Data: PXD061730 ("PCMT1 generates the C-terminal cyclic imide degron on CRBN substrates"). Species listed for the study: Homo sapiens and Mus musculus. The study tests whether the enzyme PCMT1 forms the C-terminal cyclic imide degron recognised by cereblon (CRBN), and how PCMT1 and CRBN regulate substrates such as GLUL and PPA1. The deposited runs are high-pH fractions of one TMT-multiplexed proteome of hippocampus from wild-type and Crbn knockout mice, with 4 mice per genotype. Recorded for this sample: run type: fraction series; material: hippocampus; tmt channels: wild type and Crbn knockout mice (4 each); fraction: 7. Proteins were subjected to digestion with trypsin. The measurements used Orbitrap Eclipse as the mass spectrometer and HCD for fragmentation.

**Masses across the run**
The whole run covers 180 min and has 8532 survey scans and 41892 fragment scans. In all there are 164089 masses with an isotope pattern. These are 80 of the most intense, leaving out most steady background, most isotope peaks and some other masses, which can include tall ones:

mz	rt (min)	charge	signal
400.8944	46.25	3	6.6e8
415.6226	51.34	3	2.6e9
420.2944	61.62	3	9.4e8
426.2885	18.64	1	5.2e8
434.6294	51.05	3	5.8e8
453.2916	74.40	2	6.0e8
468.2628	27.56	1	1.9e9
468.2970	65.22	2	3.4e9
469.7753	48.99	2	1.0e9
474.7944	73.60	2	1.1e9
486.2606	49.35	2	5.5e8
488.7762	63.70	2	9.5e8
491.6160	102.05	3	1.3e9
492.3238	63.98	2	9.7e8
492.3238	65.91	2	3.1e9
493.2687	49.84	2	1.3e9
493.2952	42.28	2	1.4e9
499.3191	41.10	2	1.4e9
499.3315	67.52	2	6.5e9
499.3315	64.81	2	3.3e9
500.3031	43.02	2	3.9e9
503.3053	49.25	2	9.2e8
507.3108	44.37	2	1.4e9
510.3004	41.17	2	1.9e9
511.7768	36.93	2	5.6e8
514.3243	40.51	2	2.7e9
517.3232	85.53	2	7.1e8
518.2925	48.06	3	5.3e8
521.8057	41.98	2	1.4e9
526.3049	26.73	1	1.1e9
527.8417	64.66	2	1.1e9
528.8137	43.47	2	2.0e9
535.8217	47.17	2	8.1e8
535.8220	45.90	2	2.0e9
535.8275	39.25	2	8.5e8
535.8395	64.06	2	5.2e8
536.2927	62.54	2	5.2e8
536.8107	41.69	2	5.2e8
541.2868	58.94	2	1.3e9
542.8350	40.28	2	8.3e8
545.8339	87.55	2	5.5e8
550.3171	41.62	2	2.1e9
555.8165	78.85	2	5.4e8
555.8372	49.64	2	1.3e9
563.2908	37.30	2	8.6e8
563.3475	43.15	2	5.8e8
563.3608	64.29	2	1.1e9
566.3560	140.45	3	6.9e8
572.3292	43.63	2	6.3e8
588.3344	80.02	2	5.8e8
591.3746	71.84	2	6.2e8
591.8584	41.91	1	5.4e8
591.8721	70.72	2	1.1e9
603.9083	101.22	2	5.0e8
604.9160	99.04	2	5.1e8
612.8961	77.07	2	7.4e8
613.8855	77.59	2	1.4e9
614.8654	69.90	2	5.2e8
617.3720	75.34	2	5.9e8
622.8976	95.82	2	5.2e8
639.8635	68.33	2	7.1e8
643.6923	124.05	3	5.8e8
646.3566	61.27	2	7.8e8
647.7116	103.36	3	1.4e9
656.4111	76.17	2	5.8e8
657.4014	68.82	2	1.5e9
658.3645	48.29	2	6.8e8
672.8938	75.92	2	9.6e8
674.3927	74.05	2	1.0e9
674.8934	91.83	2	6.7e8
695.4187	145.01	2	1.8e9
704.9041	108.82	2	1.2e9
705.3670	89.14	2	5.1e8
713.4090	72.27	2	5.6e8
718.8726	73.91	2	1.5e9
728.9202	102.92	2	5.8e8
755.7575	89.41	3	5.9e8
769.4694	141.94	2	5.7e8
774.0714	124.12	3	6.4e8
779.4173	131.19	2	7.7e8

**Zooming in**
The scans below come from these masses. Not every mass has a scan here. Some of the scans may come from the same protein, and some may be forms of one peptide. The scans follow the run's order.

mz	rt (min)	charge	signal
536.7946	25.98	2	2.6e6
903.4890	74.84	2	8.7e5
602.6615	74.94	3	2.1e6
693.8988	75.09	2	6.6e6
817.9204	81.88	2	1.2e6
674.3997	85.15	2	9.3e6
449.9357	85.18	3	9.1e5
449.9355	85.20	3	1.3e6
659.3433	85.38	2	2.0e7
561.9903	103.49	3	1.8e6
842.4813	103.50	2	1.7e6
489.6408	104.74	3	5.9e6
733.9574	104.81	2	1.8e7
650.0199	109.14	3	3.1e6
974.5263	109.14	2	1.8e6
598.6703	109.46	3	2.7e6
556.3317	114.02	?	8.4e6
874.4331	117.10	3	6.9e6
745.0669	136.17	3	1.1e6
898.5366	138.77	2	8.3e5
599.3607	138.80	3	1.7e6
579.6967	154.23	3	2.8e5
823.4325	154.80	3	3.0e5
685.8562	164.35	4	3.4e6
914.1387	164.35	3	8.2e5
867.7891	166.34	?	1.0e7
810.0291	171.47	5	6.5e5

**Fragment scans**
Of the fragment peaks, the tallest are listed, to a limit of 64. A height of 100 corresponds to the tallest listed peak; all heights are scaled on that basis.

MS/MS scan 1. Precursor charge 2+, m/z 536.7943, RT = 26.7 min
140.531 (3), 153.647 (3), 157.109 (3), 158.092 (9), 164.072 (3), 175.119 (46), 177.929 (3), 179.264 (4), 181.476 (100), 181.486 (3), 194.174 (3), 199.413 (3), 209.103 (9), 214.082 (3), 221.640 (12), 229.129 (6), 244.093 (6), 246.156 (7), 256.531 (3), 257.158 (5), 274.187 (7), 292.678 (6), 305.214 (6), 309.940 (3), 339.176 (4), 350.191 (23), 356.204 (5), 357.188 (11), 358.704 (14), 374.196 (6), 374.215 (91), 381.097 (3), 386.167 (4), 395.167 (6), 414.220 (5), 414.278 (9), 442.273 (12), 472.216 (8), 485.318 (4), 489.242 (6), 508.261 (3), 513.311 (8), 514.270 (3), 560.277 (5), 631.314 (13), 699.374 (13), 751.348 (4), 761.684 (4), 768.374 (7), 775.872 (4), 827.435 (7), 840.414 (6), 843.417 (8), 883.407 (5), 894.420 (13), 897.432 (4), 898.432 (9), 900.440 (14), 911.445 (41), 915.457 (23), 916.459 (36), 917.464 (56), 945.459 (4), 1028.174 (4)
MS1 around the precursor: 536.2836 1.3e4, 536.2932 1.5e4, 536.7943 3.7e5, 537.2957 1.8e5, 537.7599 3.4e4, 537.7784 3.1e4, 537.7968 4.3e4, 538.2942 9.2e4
Annotation: 175.119 y1, 246.156 y2, 374.215 y3, 489.242 y4, 560.277 y5, 631.314 y6, 442.273 b1, 513.311 b2, 699.374 b4, 350.191 b4++, 827.435 b5, 414.220 b5++, 157.109 y1-H2O, 158.092 y1-NH3, 229.129 y2-NH3, 356.204 y3-H2O, 357.188 y3-NH3, 472.216 y4-NH3, 414.278 a1, 485.318 a2, 386.167 int. AADQ, 305.214 whole tag
Top hit: (+304.21)-HAADQAR
Assignment confidence: 0.99
Protein: Sodium/calcium exchanger 1 (Slc8a1, P70414)

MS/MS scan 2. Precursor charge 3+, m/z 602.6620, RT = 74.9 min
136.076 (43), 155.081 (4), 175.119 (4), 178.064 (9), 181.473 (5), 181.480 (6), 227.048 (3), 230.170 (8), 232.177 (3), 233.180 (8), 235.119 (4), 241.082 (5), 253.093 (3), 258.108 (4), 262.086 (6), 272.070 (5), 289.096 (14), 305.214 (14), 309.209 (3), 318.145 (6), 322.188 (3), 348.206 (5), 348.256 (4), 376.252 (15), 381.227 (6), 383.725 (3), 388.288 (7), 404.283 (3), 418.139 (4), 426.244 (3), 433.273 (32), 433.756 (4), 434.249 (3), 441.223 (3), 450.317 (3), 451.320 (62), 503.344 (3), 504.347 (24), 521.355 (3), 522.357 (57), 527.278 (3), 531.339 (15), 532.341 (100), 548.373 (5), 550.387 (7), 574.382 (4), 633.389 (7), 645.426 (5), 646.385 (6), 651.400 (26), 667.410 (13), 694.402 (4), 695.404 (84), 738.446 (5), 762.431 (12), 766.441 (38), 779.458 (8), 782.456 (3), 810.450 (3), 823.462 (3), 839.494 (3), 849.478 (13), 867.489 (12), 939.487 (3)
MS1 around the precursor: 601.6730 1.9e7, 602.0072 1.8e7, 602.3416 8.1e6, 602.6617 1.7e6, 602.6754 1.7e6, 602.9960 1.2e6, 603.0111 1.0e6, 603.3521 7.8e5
Annotation: 451.320 y1, 522.357 y2, 651.400 y3, 779.458 y4, 939.487 y5, 376.252 b1, 433.273 b2, 532.341 b3, 695.404 b4, 766.441 b5, 867.489 b6, 633.389 y3-H2O, 762.431 y4-NH3, 381.227 y4-H2O++, 849.478 b6-H2O, 348.256 a1, 504.347 a3, 667.410 a4, 738.446 a5, 839.494 a6, 258.108 int. QE, 262.086 int. TC(+57.02), 289.096 int. C(+57.02)Q, 418.139 int. C(+57.02)QE, 136.076 Imm-Y, 305.214 whole tag
Top hit: (+304.21)-AGVYATC(+57.02)QEAK(+304.21)
Assignment confidence: 0.99
Protein: E3 ubiquitin-protein ligase UBR1 (Ubr1, O70481)

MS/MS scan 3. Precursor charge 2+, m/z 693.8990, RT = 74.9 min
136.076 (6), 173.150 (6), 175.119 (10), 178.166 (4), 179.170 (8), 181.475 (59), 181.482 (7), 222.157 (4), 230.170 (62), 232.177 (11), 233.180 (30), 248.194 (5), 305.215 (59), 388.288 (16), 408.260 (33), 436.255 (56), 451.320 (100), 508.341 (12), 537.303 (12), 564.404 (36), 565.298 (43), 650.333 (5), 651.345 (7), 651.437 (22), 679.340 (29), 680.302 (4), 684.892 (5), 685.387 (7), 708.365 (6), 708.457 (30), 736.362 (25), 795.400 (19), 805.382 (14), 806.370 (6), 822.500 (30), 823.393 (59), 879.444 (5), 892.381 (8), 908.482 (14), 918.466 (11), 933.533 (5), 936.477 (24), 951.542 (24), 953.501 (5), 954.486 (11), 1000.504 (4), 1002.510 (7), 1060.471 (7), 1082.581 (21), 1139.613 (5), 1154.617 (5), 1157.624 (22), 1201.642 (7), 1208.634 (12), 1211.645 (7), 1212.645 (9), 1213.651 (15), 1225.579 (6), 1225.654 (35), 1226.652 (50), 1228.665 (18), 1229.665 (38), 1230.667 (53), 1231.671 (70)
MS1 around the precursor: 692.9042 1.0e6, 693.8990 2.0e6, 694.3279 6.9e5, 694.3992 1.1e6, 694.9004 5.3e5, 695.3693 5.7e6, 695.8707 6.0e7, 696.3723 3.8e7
Annotation: 451.320 y1, 564.404 y2, 651.437 y3, 708.457 y4, 822.500 y5, 951.542 y6, 436.255 b1, 565.298 b2, 679.340 b3, 736.362 b4, 823.393 b5, 936.477 b6, 933.533 y6-H2O, 805.382 b5-H2O, 806.370 b5-NH3, 918.466 b6-H2O, 408.260 a1, 537.303 a2, 651.345 a3, 708.365 a4, 795.400 a5, 908.482 a6, 684.892 precursor-H2O++, 685.387 precursor-NH3++, 305.215 whole tag
Top hit: (+304.21)-MENGSLK(+304.21)
Assignment confidence: 0.99
Protein: Cytospin-B (Specc1, Q5SXY1)

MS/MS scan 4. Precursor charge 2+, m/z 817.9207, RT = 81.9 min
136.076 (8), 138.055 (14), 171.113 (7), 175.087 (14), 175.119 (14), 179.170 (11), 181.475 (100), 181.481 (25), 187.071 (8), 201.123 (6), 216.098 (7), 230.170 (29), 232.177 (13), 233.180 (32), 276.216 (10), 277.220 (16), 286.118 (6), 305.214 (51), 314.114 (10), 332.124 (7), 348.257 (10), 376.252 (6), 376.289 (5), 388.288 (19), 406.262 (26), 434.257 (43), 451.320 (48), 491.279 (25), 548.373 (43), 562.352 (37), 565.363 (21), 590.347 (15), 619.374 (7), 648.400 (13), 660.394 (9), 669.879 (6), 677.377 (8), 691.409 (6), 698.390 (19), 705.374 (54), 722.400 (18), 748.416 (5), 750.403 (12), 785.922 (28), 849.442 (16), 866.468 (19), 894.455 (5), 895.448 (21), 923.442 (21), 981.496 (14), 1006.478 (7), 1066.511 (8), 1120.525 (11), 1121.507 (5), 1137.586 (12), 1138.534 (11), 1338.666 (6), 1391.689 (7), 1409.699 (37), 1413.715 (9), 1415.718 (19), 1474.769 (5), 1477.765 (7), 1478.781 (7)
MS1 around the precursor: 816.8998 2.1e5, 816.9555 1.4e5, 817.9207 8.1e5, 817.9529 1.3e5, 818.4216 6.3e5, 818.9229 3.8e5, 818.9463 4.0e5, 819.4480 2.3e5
Annotation: no ion series assigned
Top hit: no confident match

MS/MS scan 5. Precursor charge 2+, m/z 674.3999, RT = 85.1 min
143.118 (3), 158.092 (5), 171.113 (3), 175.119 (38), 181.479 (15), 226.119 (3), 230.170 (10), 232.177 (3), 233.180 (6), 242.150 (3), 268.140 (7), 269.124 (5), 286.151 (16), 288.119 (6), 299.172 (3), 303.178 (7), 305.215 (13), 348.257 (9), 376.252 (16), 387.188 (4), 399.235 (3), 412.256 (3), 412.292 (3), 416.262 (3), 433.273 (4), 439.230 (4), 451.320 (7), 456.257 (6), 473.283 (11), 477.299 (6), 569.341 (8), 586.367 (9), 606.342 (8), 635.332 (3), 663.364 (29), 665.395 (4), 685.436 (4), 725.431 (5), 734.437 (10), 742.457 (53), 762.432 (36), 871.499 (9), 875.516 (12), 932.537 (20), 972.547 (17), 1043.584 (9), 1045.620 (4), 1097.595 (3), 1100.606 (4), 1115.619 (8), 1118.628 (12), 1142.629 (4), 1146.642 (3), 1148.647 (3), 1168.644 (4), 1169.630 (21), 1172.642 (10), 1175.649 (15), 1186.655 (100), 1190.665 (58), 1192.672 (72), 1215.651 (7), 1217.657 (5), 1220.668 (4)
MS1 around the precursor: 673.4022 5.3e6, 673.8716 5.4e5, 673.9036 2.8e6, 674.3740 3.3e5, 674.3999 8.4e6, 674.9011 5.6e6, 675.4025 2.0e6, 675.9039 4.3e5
Annotation: 175.119 y1, 303.178 y2, 416.262 y3, 473.283 y4, 586.367 y5, 685.436 y6, 742.457 y7, 871.499 y8, 972.547 y9, 376.252 b1, 477.299 b2, 606.342 b3, 663.364 b4, 762.432 b5, 875.516 b6, 932.537 b7, 1045.620 b8, 158.092 y1-NH3, 286.151 y2-NH3, 399.235 y3-NH3, 456.257 y4-NH3, 569.341 y5-NH3, 725.431 y7-NH3, 348.257 a1, 734.437 a5, 665.395 precursor-H2O++, 143.118 int. LG-CO, 171.113 int. LG, 242.150 int. LQ, 288.119 int. TEG, 299.172 int. GLQ, 387.188 int. TEGV, 412.256 int. LGLQ, 305.215 whole tag
Top hit: (+304.21)-ATEGVLGLQR
Assignment confidence: 0.99
Protein: Protein phosphatase 1 regulatory subunit 12C (Ppp1r12c, Q3UMT1)

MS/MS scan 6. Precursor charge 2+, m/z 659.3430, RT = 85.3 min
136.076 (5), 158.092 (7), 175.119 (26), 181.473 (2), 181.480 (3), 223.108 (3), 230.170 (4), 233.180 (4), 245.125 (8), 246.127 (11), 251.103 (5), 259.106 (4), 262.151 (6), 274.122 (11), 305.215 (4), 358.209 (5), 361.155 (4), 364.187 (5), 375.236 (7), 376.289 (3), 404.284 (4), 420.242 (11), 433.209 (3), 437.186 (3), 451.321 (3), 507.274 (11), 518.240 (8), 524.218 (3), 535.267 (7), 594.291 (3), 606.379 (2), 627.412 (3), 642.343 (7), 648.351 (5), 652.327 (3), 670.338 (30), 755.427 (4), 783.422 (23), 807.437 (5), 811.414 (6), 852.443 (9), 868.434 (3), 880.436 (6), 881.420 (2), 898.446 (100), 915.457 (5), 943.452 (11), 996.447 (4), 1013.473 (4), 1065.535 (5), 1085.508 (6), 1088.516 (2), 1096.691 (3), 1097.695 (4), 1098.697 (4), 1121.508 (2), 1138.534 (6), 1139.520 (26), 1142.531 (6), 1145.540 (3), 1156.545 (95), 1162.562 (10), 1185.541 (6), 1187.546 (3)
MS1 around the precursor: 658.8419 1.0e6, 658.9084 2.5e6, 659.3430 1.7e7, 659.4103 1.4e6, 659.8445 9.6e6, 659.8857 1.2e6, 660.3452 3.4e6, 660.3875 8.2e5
Annotation: 175.119 y1, 262.151 y2, 375.236 y3, 535.267 y4, 648.351 y5, 811.414 y6, 898.446 y7, 420.242 b1, 507.274 b2, 670.338 b3, 783.422 b4, 943.452 b5, 158.092 y1-NH3, 245.125 y2-NH3, 358.209 y3-NH3, 518.240 y4-NH3, 880.436 y7-H2O, 881.420 y7-NH3, 652.327 b3-H2O, 642.343 a3, 755.427 a4, 915.457 a5, 223.108 int. SY-CO, 246.127 int. LC(+57.02)-CO, 251.103 int. SY, 274.122 int. LC(+57.02), 361.155 int. C(+57.02)LS, 364.187 int. SYL, 437.186 int. YLC(+57.02), 524.218 int. SYLC(+57.02), 136.076 Imm-Y, 305.215 whole tag
Top hit: (+304.21)-DSYLC(+57.02)LSR
Assignment confidence: 0.99
Protein: Leucine-rich repeat LGI family member 3 (Lgi3, Q8K406)

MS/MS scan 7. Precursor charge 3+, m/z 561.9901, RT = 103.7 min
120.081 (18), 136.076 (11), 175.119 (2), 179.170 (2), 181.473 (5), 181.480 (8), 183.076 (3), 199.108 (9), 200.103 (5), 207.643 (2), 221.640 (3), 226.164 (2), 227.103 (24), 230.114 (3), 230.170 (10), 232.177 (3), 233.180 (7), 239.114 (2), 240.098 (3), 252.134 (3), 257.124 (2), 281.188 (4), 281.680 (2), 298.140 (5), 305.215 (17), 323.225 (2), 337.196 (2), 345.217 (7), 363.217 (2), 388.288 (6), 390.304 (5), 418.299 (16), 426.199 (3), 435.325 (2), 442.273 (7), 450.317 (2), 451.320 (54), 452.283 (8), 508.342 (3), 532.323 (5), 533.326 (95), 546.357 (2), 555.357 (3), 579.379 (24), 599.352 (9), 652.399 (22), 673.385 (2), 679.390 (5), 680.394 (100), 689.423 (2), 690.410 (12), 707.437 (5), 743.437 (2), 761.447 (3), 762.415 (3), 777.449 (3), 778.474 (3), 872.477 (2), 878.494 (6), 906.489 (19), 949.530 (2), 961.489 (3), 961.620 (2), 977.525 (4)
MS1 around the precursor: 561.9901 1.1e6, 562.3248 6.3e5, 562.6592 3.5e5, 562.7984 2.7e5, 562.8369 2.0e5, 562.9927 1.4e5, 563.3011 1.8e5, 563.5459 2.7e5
Annotation: 451.320 y1, 226.164 y1++, 579.379 y2, 707.437 y3, 778.474 y4, 418.299 b1, 533.326 b2, 680.394 b3, 777.449 b4, 906.489 b5, 977.525 b6, 281.680 y2-NH3++, 689.423 y3-H2O, 690.410 y3-NH3, 761.447 y4-NH3, 390.304 a1, 652.399 a3, 878.494 a5, 949.530 a6, 199.108 int. PE-CO, 200.103 int. AQ, 227.103 int. PE, 257.124 int. QQ, 298.140 int. PEA, 426.199 int. PEAQ, 120.081 Imm-F, 305.215 whole tag
Top hit: (+304.21)-LDFPEAQQK(+304.21)
Assignment confidence: 0.99
Protein: Zinc finger protein 638 (Znf638, Q61464)

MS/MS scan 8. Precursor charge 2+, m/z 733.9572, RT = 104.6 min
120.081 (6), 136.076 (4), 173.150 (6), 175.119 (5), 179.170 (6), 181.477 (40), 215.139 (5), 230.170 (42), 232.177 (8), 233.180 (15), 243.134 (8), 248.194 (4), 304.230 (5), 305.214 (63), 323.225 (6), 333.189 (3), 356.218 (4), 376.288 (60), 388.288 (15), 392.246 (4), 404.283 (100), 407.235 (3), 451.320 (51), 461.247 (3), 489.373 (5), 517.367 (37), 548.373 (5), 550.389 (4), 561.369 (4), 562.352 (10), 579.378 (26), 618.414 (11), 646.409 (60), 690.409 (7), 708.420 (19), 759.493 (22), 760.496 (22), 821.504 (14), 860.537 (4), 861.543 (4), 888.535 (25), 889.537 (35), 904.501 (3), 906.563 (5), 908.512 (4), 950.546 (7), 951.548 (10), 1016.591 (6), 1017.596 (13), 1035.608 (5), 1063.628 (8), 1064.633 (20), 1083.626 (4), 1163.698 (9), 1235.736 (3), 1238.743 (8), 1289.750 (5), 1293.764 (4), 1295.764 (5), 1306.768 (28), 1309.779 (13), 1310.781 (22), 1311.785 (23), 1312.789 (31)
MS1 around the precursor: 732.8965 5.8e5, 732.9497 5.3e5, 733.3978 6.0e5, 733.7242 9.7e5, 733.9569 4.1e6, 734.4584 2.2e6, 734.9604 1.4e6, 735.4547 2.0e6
Annotation: 451.320 y1, 579.378 y2, 708.420 y3, 821.504 y4, 950.546 y5, 1063.628 y6, 404.283 b1, 517.367 b2, 646.409 b3, 759.493 b4, 888.535 b5, 1016.591 b6, 561.369 y2-H2O, 562.352 y2-NH3, 690.409 y3-H2O, 376.288 a1, 489.373 a2, 618.414 a3, 860.537 a5, 215.139 int. LE-CO, 243.134 int. LE, 356.218 int. LEL, 305.214 whole tag
Top hit: (+304.21)-VLELEQK(+304.21)
Assignment confidence: 0.99
Protein: Cytospin-B (Specc1, Q5SXY1)

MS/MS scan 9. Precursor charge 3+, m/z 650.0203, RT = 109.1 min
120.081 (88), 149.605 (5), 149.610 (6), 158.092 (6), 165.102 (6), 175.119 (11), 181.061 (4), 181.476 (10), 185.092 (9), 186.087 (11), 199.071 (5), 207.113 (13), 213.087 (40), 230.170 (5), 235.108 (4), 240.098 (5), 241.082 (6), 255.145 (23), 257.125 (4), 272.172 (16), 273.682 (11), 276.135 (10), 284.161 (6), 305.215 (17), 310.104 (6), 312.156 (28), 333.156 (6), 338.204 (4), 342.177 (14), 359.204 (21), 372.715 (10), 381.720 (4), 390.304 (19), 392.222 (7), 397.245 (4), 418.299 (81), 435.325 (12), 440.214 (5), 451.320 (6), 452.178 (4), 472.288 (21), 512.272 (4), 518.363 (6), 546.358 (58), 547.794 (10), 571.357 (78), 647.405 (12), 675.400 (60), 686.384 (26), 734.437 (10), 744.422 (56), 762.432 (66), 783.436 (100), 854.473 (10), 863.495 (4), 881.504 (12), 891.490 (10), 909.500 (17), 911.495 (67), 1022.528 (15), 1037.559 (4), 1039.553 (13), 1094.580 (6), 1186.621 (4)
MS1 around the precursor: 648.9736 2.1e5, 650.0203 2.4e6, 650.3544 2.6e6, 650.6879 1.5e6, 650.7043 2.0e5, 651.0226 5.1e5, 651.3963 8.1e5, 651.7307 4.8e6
Annotation: 175.119 y1, 272.172 y2, 359.204 y3, 472.288 y4, 571.357 y5, 686.384 y6, 783.436 y7, 392.222 y7++, 854.473 y8, 911.495 y9, 1039.553 y10, 1186.621 y11, 418.299 b1, 546.358 b2, 675.400 b3, 762.432 b4, 909.500 b5, 1037.559 b6, 1094.580 b7, 158.092 y1-NH3, 255.145 y2-NH3, 342.177 y3-NH3, 1022.528 y10-NH3, 744.422 b4-H2O, 891.490 b5-H2O, 390.304 a1, 518.363 a2, 647.405 a3, 734.437 a4, 881.504 a5, 185.092 int. SP, 186.087 int. QG, 207.113 int. SF-CO, 213.087 int. PD, 235.108 int. SF, 257.125 int. QGA, 276.135 int. FQ, 312.156 int. PDV, 333.156 int. FQG, 397.245 int. VISP, 512.272 int. PDVIS, 120.081 Imm-F, 305.215 whole tag
Top hit: (+304.21)-LQESFQGAPDVISPR
Assignment confidence: 0.99
Protein: Tripartite motif-containing protein 46 (Trim46, Q7TNM2)

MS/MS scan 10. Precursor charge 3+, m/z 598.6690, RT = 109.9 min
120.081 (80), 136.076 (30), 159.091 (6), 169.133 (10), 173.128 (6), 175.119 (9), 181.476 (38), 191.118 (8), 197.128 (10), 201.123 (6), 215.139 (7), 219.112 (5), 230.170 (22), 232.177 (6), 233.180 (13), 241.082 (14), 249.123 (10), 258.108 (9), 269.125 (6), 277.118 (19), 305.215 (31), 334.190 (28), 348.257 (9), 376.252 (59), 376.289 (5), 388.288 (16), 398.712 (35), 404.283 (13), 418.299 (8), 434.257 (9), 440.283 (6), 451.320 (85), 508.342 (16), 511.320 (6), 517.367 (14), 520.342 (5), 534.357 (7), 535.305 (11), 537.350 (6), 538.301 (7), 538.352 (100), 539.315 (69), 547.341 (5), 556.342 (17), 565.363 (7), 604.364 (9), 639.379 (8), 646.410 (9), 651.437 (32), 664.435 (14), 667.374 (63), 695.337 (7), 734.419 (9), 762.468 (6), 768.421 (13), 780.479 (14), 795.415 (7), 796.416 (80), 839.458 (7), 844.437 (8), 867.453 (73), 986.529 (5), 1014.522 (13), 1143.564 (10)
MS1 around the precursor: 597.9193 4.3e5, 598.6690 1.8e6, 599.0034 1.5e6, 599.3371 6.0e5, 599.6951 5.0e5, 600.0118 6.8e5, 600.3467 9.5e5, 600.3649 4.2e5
Annotation: 451.320 y1, 538.352 y2, 651.437 y3, 780.479 y4, 376.252 b1, 539.315 b2, 667.374 b3, 796.416 b4, 867.453 b5, 1014.522 b6, 1143.564 b7, 520.342 y2-H2O, 762.468 y4-H2O, 348.257 a1, 511.320 a2, 639.379 a3, 768.421 a4, 839.458 a5, 986.529 a6, 173.128 int. IS-CO, 191.118 int. AF-CO, 201.123 int. IS, 219.112 int. AF, 249.123 int. FE-CO, 258.108 int. QE, 277.118 int. FE, 120.081 Imm-F, 136.076 Imm-Y, 305.215 whole tag
Top hit: (+304.21)-AYQEAFEISK(+304.21)
Assignment confidence: 0.99
Protein: 14-3-3 protein zeta/delta (Ywhaz, P63101) (or a close relative)

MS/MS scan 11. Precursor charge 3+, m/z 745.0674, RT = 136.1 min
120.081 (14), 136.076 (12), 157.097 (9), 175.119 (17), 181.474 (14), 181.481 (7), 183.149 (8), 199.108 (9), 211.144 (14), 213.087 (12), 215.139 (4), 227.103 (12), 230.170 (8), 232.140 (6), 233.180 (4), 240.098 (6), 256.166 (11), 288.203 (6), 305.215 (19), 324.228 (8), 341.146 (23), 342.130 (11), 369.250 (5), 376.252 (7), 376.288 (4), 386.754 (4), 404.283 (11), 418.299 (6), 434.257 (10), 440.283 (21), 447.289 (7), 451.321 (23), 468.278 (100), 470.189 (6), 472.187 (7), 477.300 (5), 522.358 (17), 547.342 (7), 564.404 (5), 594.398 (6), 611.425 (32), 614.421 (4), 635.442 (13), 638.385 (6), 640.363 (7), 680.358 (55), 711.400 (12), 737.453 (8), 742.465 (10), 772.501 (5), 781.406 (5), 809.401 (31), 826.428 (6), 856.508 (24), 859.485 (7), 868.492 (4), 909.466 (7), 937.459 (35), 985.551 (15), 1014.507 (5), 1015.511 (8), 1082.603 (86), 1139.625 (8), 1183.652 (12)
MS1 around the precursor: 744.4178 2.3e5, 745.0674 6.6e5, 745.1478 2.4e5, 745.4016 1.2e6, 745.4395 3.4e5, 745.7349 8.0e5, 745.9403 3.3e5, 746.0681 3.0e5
Annotation: 175.119 y1, 288.203 y2, 611.425 y5, 742.465 y6, 856.508 y7, 985.551 y8, 1082.603 y9, 1183.652 y10, 468.278 b1, 680.358 b3, 809.401 b4, 937.459 b5, 594.398 y5-NH3, 640.363 y11-NH3++, 826.428 y14-NH3++, 440.283 a1, 781.406 a4, 909.466 a5, 183.149 int. PL-CO, 199.108 int. TP, 211.144 int. PL, 213.087 int. PD, 215.139 int. LT, 227.103 int. PE, 324.228 int. PLI, 341.146 int. PEN, 342.130 int. PDE, 470.189 int. PDEQ, 472.187 int. PENM, 136.076 Imm-Y, 305.215 whole tag
Top hit: (+304.21)-YPDEQLTPENMPLILR
Assignment confidence: 0.99
Protein: Zinc finger protein 638 (Znf638, Q61464)

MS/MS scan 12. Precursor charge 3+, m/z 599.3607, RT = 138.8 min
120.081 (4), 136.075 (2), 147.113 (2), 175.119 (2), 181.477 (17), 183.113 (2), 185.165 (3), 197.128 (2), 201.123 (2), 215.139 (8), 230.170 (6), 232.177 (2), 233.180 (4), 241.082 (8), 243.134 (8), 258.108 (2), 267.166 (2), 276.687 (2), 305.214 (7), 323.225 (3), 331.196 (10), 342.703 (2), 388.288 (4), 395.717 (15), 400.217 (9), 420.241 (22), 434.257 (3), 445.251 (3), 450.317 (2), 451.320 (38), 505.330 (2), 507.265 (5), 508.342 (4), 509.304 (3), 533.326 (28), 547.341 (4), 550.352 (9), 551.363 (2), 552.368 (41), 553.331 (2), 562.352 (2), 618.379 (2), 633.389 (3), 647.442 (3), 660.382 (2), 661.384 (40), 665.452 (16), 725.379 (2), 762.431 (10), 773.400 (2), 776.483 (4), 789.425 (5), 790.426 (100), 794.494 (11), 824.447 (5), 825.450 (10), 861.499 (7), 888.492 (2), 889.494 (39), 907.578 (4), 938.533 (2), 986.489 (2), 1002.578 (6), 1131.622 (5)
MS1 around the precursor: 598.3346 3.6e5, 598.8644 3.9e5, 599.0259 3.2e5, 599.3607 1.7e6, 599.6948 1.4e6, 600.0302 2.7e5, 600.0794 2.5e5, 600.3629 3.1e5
Annotation: 451.320 y1, 552.368 y2, 276.687 y2++, 665.452 y3, 794.494 y4, 907.578 y5, 420.241 b1, 533.326 b2, 661.384 b3, 790.426 b4, 889.494 b5, 1002.578 b6, 1131.622 b7, 647.442 y3-H2O, 776.483 y4-H2O, 773.400 b4-NH3, 505.330 a2, 633.389 a3, 762.431 a4, 861.499 a5, 197.128 int. LT-H2O, 215.139 int. LT, 243.134 int. IE, 258.108 int. QE, 305.214 whole tag
Top hit: (+304.21)-DLQEVIELTK(+304.21)
Assignment confidence: 0.99
Protein: Survival of motor neuron-related-splicing factor 30 (Smndc1, Q8BGT7)

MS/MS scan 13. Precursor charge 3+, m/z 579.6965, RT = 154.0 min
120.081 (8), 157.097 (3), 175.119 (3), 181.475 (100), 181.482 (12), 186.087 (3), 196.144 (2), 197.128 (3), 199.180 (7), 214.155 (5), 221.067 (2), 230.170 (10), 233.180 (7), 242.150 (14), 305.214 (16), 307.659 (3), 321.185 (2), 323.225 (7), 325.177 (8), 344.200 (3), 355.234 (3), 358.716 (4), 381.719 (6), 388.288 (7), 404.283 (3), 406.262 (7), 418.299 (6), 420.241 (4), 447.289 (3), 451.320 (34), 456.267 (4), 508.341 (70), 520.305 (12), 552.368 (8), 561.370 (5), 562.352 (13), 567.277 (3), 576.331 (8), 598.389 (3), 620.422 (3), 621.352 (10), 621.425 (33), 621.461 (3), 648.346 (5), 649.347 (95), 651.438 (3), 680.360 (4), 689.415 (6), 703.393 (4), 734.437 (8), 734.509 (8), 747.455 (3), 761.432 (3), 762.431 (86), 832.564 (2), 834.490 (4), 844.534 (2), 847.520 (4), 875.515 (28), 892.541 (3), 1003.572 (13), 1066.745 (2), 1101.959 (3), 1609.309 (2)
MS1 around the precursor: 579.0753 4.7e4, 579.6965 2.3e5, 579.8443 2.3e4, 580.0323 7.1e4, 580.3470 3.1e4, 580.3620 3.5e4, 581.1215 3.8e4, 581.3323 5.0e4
Annotation: 451.320 y1, 508.341 y2, 621.425 y3, 734.509 y4, 406.262 b1, 520.305 b2, 649.347 b3, 762.431 b4, 875.515 b5, 1003.572 b6, 621.352 a3, 734.437 a4, 847.520 a5, 214.155 int. LQ-CO, 242.150 int. LQ, 355.234 int. LLQ, 305.214 whole tag
Top hit: (+304.21)-TNELLQIIGK(+304.21)
Assignment confidence: 0.50
Not ruled out: (+304.21)-TNELLQLIGK(+304.21) [0.50]
I/L variants: identical fragment masses.
Protein: TRAF3-interacting protein 1 (Traf3ip1, Q149C2)

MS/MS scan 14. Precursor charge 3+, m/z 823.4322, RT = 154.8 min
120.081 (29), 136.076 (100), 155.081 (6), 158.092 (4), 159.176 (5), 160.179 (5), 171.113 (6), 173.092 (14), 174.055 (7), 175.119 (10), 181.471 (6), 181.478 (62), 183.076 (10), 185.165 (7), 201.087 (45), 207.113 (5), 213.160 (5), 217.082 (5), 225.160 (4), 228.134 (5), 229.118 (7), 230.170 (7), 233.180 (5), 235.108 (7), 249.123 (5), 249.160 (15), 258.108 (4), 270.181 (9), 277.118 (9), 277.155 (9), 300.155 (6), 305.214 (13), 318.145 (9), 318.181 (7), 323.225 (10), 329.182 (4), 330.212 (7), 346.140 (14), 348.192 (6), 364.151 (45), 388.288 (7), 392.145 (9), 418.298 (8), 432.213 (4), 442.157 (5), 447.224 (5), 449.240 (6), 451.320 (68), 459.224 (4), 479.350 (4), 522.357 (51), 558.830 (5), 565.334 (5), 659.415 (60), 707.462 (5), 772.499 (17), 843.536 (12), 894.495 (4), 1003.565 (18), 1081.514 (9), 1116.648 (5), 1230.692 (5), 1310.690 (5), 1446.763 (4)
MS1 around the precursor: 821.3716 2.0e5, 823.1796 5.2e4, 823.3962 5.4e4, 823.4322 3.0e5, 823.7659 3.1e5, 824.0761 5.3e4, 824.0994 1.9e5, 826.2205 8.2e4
Annotation: 451.320 y1, 522.357 y2, 659.415 y3, 330.212 y3++, 772.499 y4, 843.536 y5, 1003.565 y6, 1116.648 y7, 558.830 y7++, 1230.692 y8, 1446.763 y10, 201.087 b2, 364.151 b3, 183.076 b2-H2O, 346.140 b3-H2O, 459.224 b4-H2O, 173.092 a2, 171.113 int. GL, 185.165 int. LV-CO, 207.113 int. AY-CO, 213.160 int. LV, 217.082 int. DT, 228.134 int. NL, 235.108 int. AY, 249.123 int. FE-CO, 249.160 int. YL-CO, 270.181 int. LVG, 277.118 int. FE, 277.155 int. YL, 318.181 int. GLF, 329.182 int. TNL, 348.192 int. AYL, 392.145 int. FED, 447.224 int. GLFE, 120.081 Imm-F, 136.076 Imm-Y, 305.214 whole tag
Top hit: EAYLVGLFEDTNLC(+57.02)AIHAK(+304.21)
Assignment confidence: 0.99
Protein: Histone H3.3 (H3-3a, P84244) (or a close relative)

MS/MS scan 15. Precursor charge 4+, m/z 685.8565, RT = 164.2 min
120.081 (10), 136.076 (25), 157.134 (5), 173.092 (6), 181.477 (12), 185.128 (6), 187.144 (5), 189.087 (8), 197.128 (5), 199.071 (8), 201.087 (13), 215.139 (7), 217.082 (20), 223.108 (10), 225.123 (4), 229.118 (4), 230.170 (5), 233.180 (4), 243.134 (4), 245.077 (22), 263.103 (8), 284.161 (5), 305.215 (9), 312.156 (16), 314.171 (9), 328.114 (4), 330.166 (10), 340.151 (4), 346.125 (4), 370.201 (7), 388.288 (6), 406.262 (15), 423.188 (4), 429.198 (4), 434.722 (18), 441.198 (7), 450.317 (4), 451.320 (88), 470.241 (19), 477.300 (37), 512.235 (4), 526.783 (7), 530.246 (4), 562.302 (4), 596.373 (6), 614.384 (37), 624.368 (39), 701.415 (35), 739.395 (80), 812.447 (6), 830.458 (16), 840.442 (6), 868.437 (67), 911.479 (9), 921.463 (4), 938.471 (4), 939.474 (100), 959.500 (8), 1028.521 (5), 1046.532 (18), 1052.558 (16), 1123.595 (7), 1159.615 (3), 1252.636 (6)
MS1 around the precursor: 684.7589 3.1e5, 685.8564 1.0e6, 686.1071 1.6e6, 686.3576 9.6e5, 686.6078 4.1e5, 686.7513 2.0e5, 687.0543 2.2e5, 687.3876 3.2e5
Annotation: 451.320 y1, 614.384 y2, 701.415 y3, 830.458 y4, 959.500 y5, 1046.532 y6, 1159.615 y7, 406.262 b1, 477.300 b2, 624.368 b3, 739.395 b4, 868.437 b5, 939.474 b6, 1052.558 b7, 1123.595 b8, 1252.636 b9, 812.447 y4-H2O, 1028.521 y6-H2O, 921.463 b6-H2O, 596.373 a3, 840.442 a5, 911.479 a6, 157.134 int. AI-CO, 173.092 int. EA-CO, 185.128 int. AI, 187.144 int. TL-CO, 189.087 int. DT-CO, 197.128 int. TL-H2O, 199.071 int. DT-H2O, 201.087 int. EA, 215.139 int. TL, 217.082 int. DT, 225.123 int. EL-H2O, 229.118 int. LD, 243.134 int. EL, 245.077 int. DE, 263.103 int. FD, 312.156 int. LDT-H2O, 314.171 int. EAI, 328.114 int. SEE-H2O, 330.166 int. LDT, 346.125 int. SEE, 429.198 int. DEAI, 120.081 Imm-F, 136.076 Imm-Y, 305.215 whole tag
Top hit: (+304.21)-TAFDEAIAELDTLSEESYK(+304.21)
Assignment confidence: 0.99
Protein: 14-3-3 protein zeta/delta (Ywhaz, P63101)

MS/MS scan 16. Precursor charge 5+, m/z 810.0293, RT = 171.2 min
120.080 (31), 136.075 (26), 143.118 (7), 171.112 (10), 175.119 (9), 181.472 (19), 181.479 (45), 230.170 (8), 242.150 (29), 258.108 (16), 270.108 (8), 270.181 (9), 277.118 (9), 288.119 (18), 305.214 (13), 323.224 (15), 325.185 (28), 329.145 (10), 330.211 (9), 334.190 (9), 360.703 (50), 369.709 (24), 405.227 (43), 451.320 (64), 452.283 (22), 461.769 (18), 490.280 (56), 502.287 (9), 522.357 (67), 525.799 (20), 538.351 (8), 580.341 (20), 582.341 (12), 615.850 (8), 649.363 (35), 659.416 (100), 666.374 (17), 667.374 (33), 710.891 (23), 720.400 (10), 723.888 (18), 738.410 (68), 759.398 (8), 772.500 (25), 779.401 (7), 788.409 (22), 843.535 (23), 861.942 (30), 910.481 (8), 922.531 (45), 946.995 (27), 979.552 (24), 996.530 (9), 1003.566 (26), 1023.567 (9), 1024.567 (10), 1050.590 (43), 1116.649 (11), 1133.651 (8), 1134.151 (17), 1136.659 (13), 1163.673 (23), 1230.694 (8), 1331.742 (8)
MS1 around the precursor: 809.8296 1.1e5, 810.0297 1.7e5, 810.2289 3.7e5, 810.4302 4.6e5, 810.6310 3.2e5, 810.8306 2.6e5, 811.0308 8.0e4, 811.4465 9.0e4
Compared with scan 14, this peptide measures about 1577.84 Da heavier. Shared peaks include that scan's y2, y3, y3++, y4, y5, y6, y7 and y8.
Annotation: 451.320 y1, 522.357 y2, 659.416 y3, 330.211 y3++, 772.500 y4, 843.535 y5, 1003.566 y6, 502.287 y6++, 1116.649 y7, 1230.694 y8, 615.850 y8++, 1331.742 y9, 666.374 y9++, 723.888 y10++, 788.409 y11++, 861.942 y12++, 946.995 y14++, 996.530 y15++, 452.283 b1, 580.341 b2, 667.374 b3, 738.410 b4, 922.531 b6, 979.552 b7, 1050.590 b8, 1163.673 b9, 779.401 y11-H2O++, 649.363 b3-H2O, 720.400 b4-H2O, 143.118 int. IG-CO, 171.112 int. IG, 242.150 int. LQ, 258.108 int. QE, 270.108 int. EAS-H2O, 270.181 int. LVG, 277.118 int. FE, 288.119 int. EAS, 329.145 int. QEA, 120.080 Imm-F, 136.075 Imm-Y, 305.214 whole tag
Top hit: (+304.21)-FQSAAIGALQEASEAYLVGLFEDTNLC(+57.02)AIHAK(+304.21)
Assignment confidence: 0.99
Protein: Histone H3.3 (H3-3a, P84244) (or a close relative)

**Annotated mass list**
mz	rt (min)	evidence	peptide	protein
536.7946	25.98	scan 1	(+304.21)-HAADQAR	Slc8a1
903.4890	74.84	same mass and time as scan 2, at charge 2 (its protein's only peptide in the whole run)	(+304.21)-AGVYATC(+57.02)QEAK(+304.21)	Ubr1 (rests on one peptide)
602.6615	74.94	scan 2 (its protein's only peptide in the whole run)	(+304.21)-AGVYATC(+57.02)QEAK(+304.21)	Ubr1 (rests on one peptide)
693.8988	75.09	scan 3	(+304.21)-MENGSLK(+304.21)	Specc1
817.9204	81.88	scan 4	unknown	-
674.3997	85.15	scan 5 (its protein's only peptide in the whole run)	(+304.21)-ATEGVLGLQR	Ppp1r12c (rests on one peptide)
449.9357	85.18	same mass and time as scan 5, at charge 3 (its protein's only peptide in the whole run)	(+304.21)-ATEGVLGLQR	Ppp1r12c (rests on one peptide)
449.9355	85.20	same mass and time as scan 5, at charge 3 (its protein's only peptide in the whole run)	(+304.21)-ATEGVLGLQR	Ppp1r12c (rests on one peptide)
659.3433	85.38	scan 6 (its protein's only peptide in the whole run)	(+304.21)-DSYLC(+57.02)LSR	Lgi3 (rests on one peptide)
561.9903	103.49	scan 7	(+304.21)-LDFPEAQQK(+304.21)	Znf638
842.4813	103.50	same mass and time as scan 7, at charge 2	(+304.21)-LDFPEAQQK(+304.21)	Znf638
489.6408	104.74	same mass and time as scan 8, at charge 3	(+304.21)-VLELEQK(+304.21)	Specc1
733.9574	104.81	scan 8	(+304.21)-VLELEQK(+304.21)	Specc1
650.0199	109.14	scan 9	(+304.21)-LQESFQGAPDVISPR	Trim46
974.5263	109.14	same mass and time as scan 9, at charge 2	(+304.21)-LQESFQGAPDVISPR	Trim46
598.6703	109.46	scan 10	(+304.21)-AYQEAFEISK(+304.21)	Ywhaz (or a close relative)
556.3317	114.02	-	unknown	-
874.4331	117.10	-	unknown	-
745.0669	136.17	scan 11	(+304.21)-YPDEQLTPENMPLILR	Znf638
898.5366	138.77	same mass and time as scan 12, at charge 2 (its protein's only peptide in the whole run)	(+304.21)-DLQEVIELTK(+304.21)	Smndc1 (rests on one peptide)
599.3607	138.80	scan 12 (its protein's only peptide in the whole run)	(+304.21)-DLQEVIELTK(+304.21)	Smndc1 (rests on one peptide)
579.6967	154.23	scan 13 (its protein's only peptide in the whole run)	(+304.21)-TNELLQIIGK(+304.21) (I or L uncertain)	Traf3ip1 (rests on one peptide)
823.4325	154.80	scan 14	EAYLVGLFEDTNLC(+57.02)AIHAK(+304.21)	H3-3a (or a close relative)
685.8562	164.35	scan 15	(+304.21)-TAFDEAIAELDTLSEESYK(+304.21)	Ywhaz
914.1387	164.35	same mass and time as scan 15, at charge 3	(+304.21)-TAFDEAIAELDTLSEESYK(+304.21)	Ywhaz
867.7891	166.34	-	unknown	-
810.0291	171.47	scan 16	(+304.21)-FQSAAIGALQEASEAYLVGLFEDTNLC(+57.02)AIHAK(+304.21)	H3-3a (or a close relative)

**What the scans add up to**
- Scans 3 and 8: 2 peptides of Cytospin-B (Specc1, Q5SXY1). These scans cover residues 462-468 and 548-554 of its 1067 residues.
- Scans 7 and 11: 2 peptides of Zinc finger protein 638 (Znf638, Q61464). These scans cover residues 87-95 and 160-175 of its 1960 residues.
- Scans 10 and 15: 2 peptides of 14-3-3 protein zeta/delta (Ywhaz, P63101). These scans cover residues 148-157 and 194-212 of its 245 residues. 1 of the peptides could also come from a close relative.
- Scans 14 and 16: 2 peptides of Histone H3.3 (H3-3a, P84244). These scans cover residues 85-116 of its 136 residues. Each could also come from a close relative.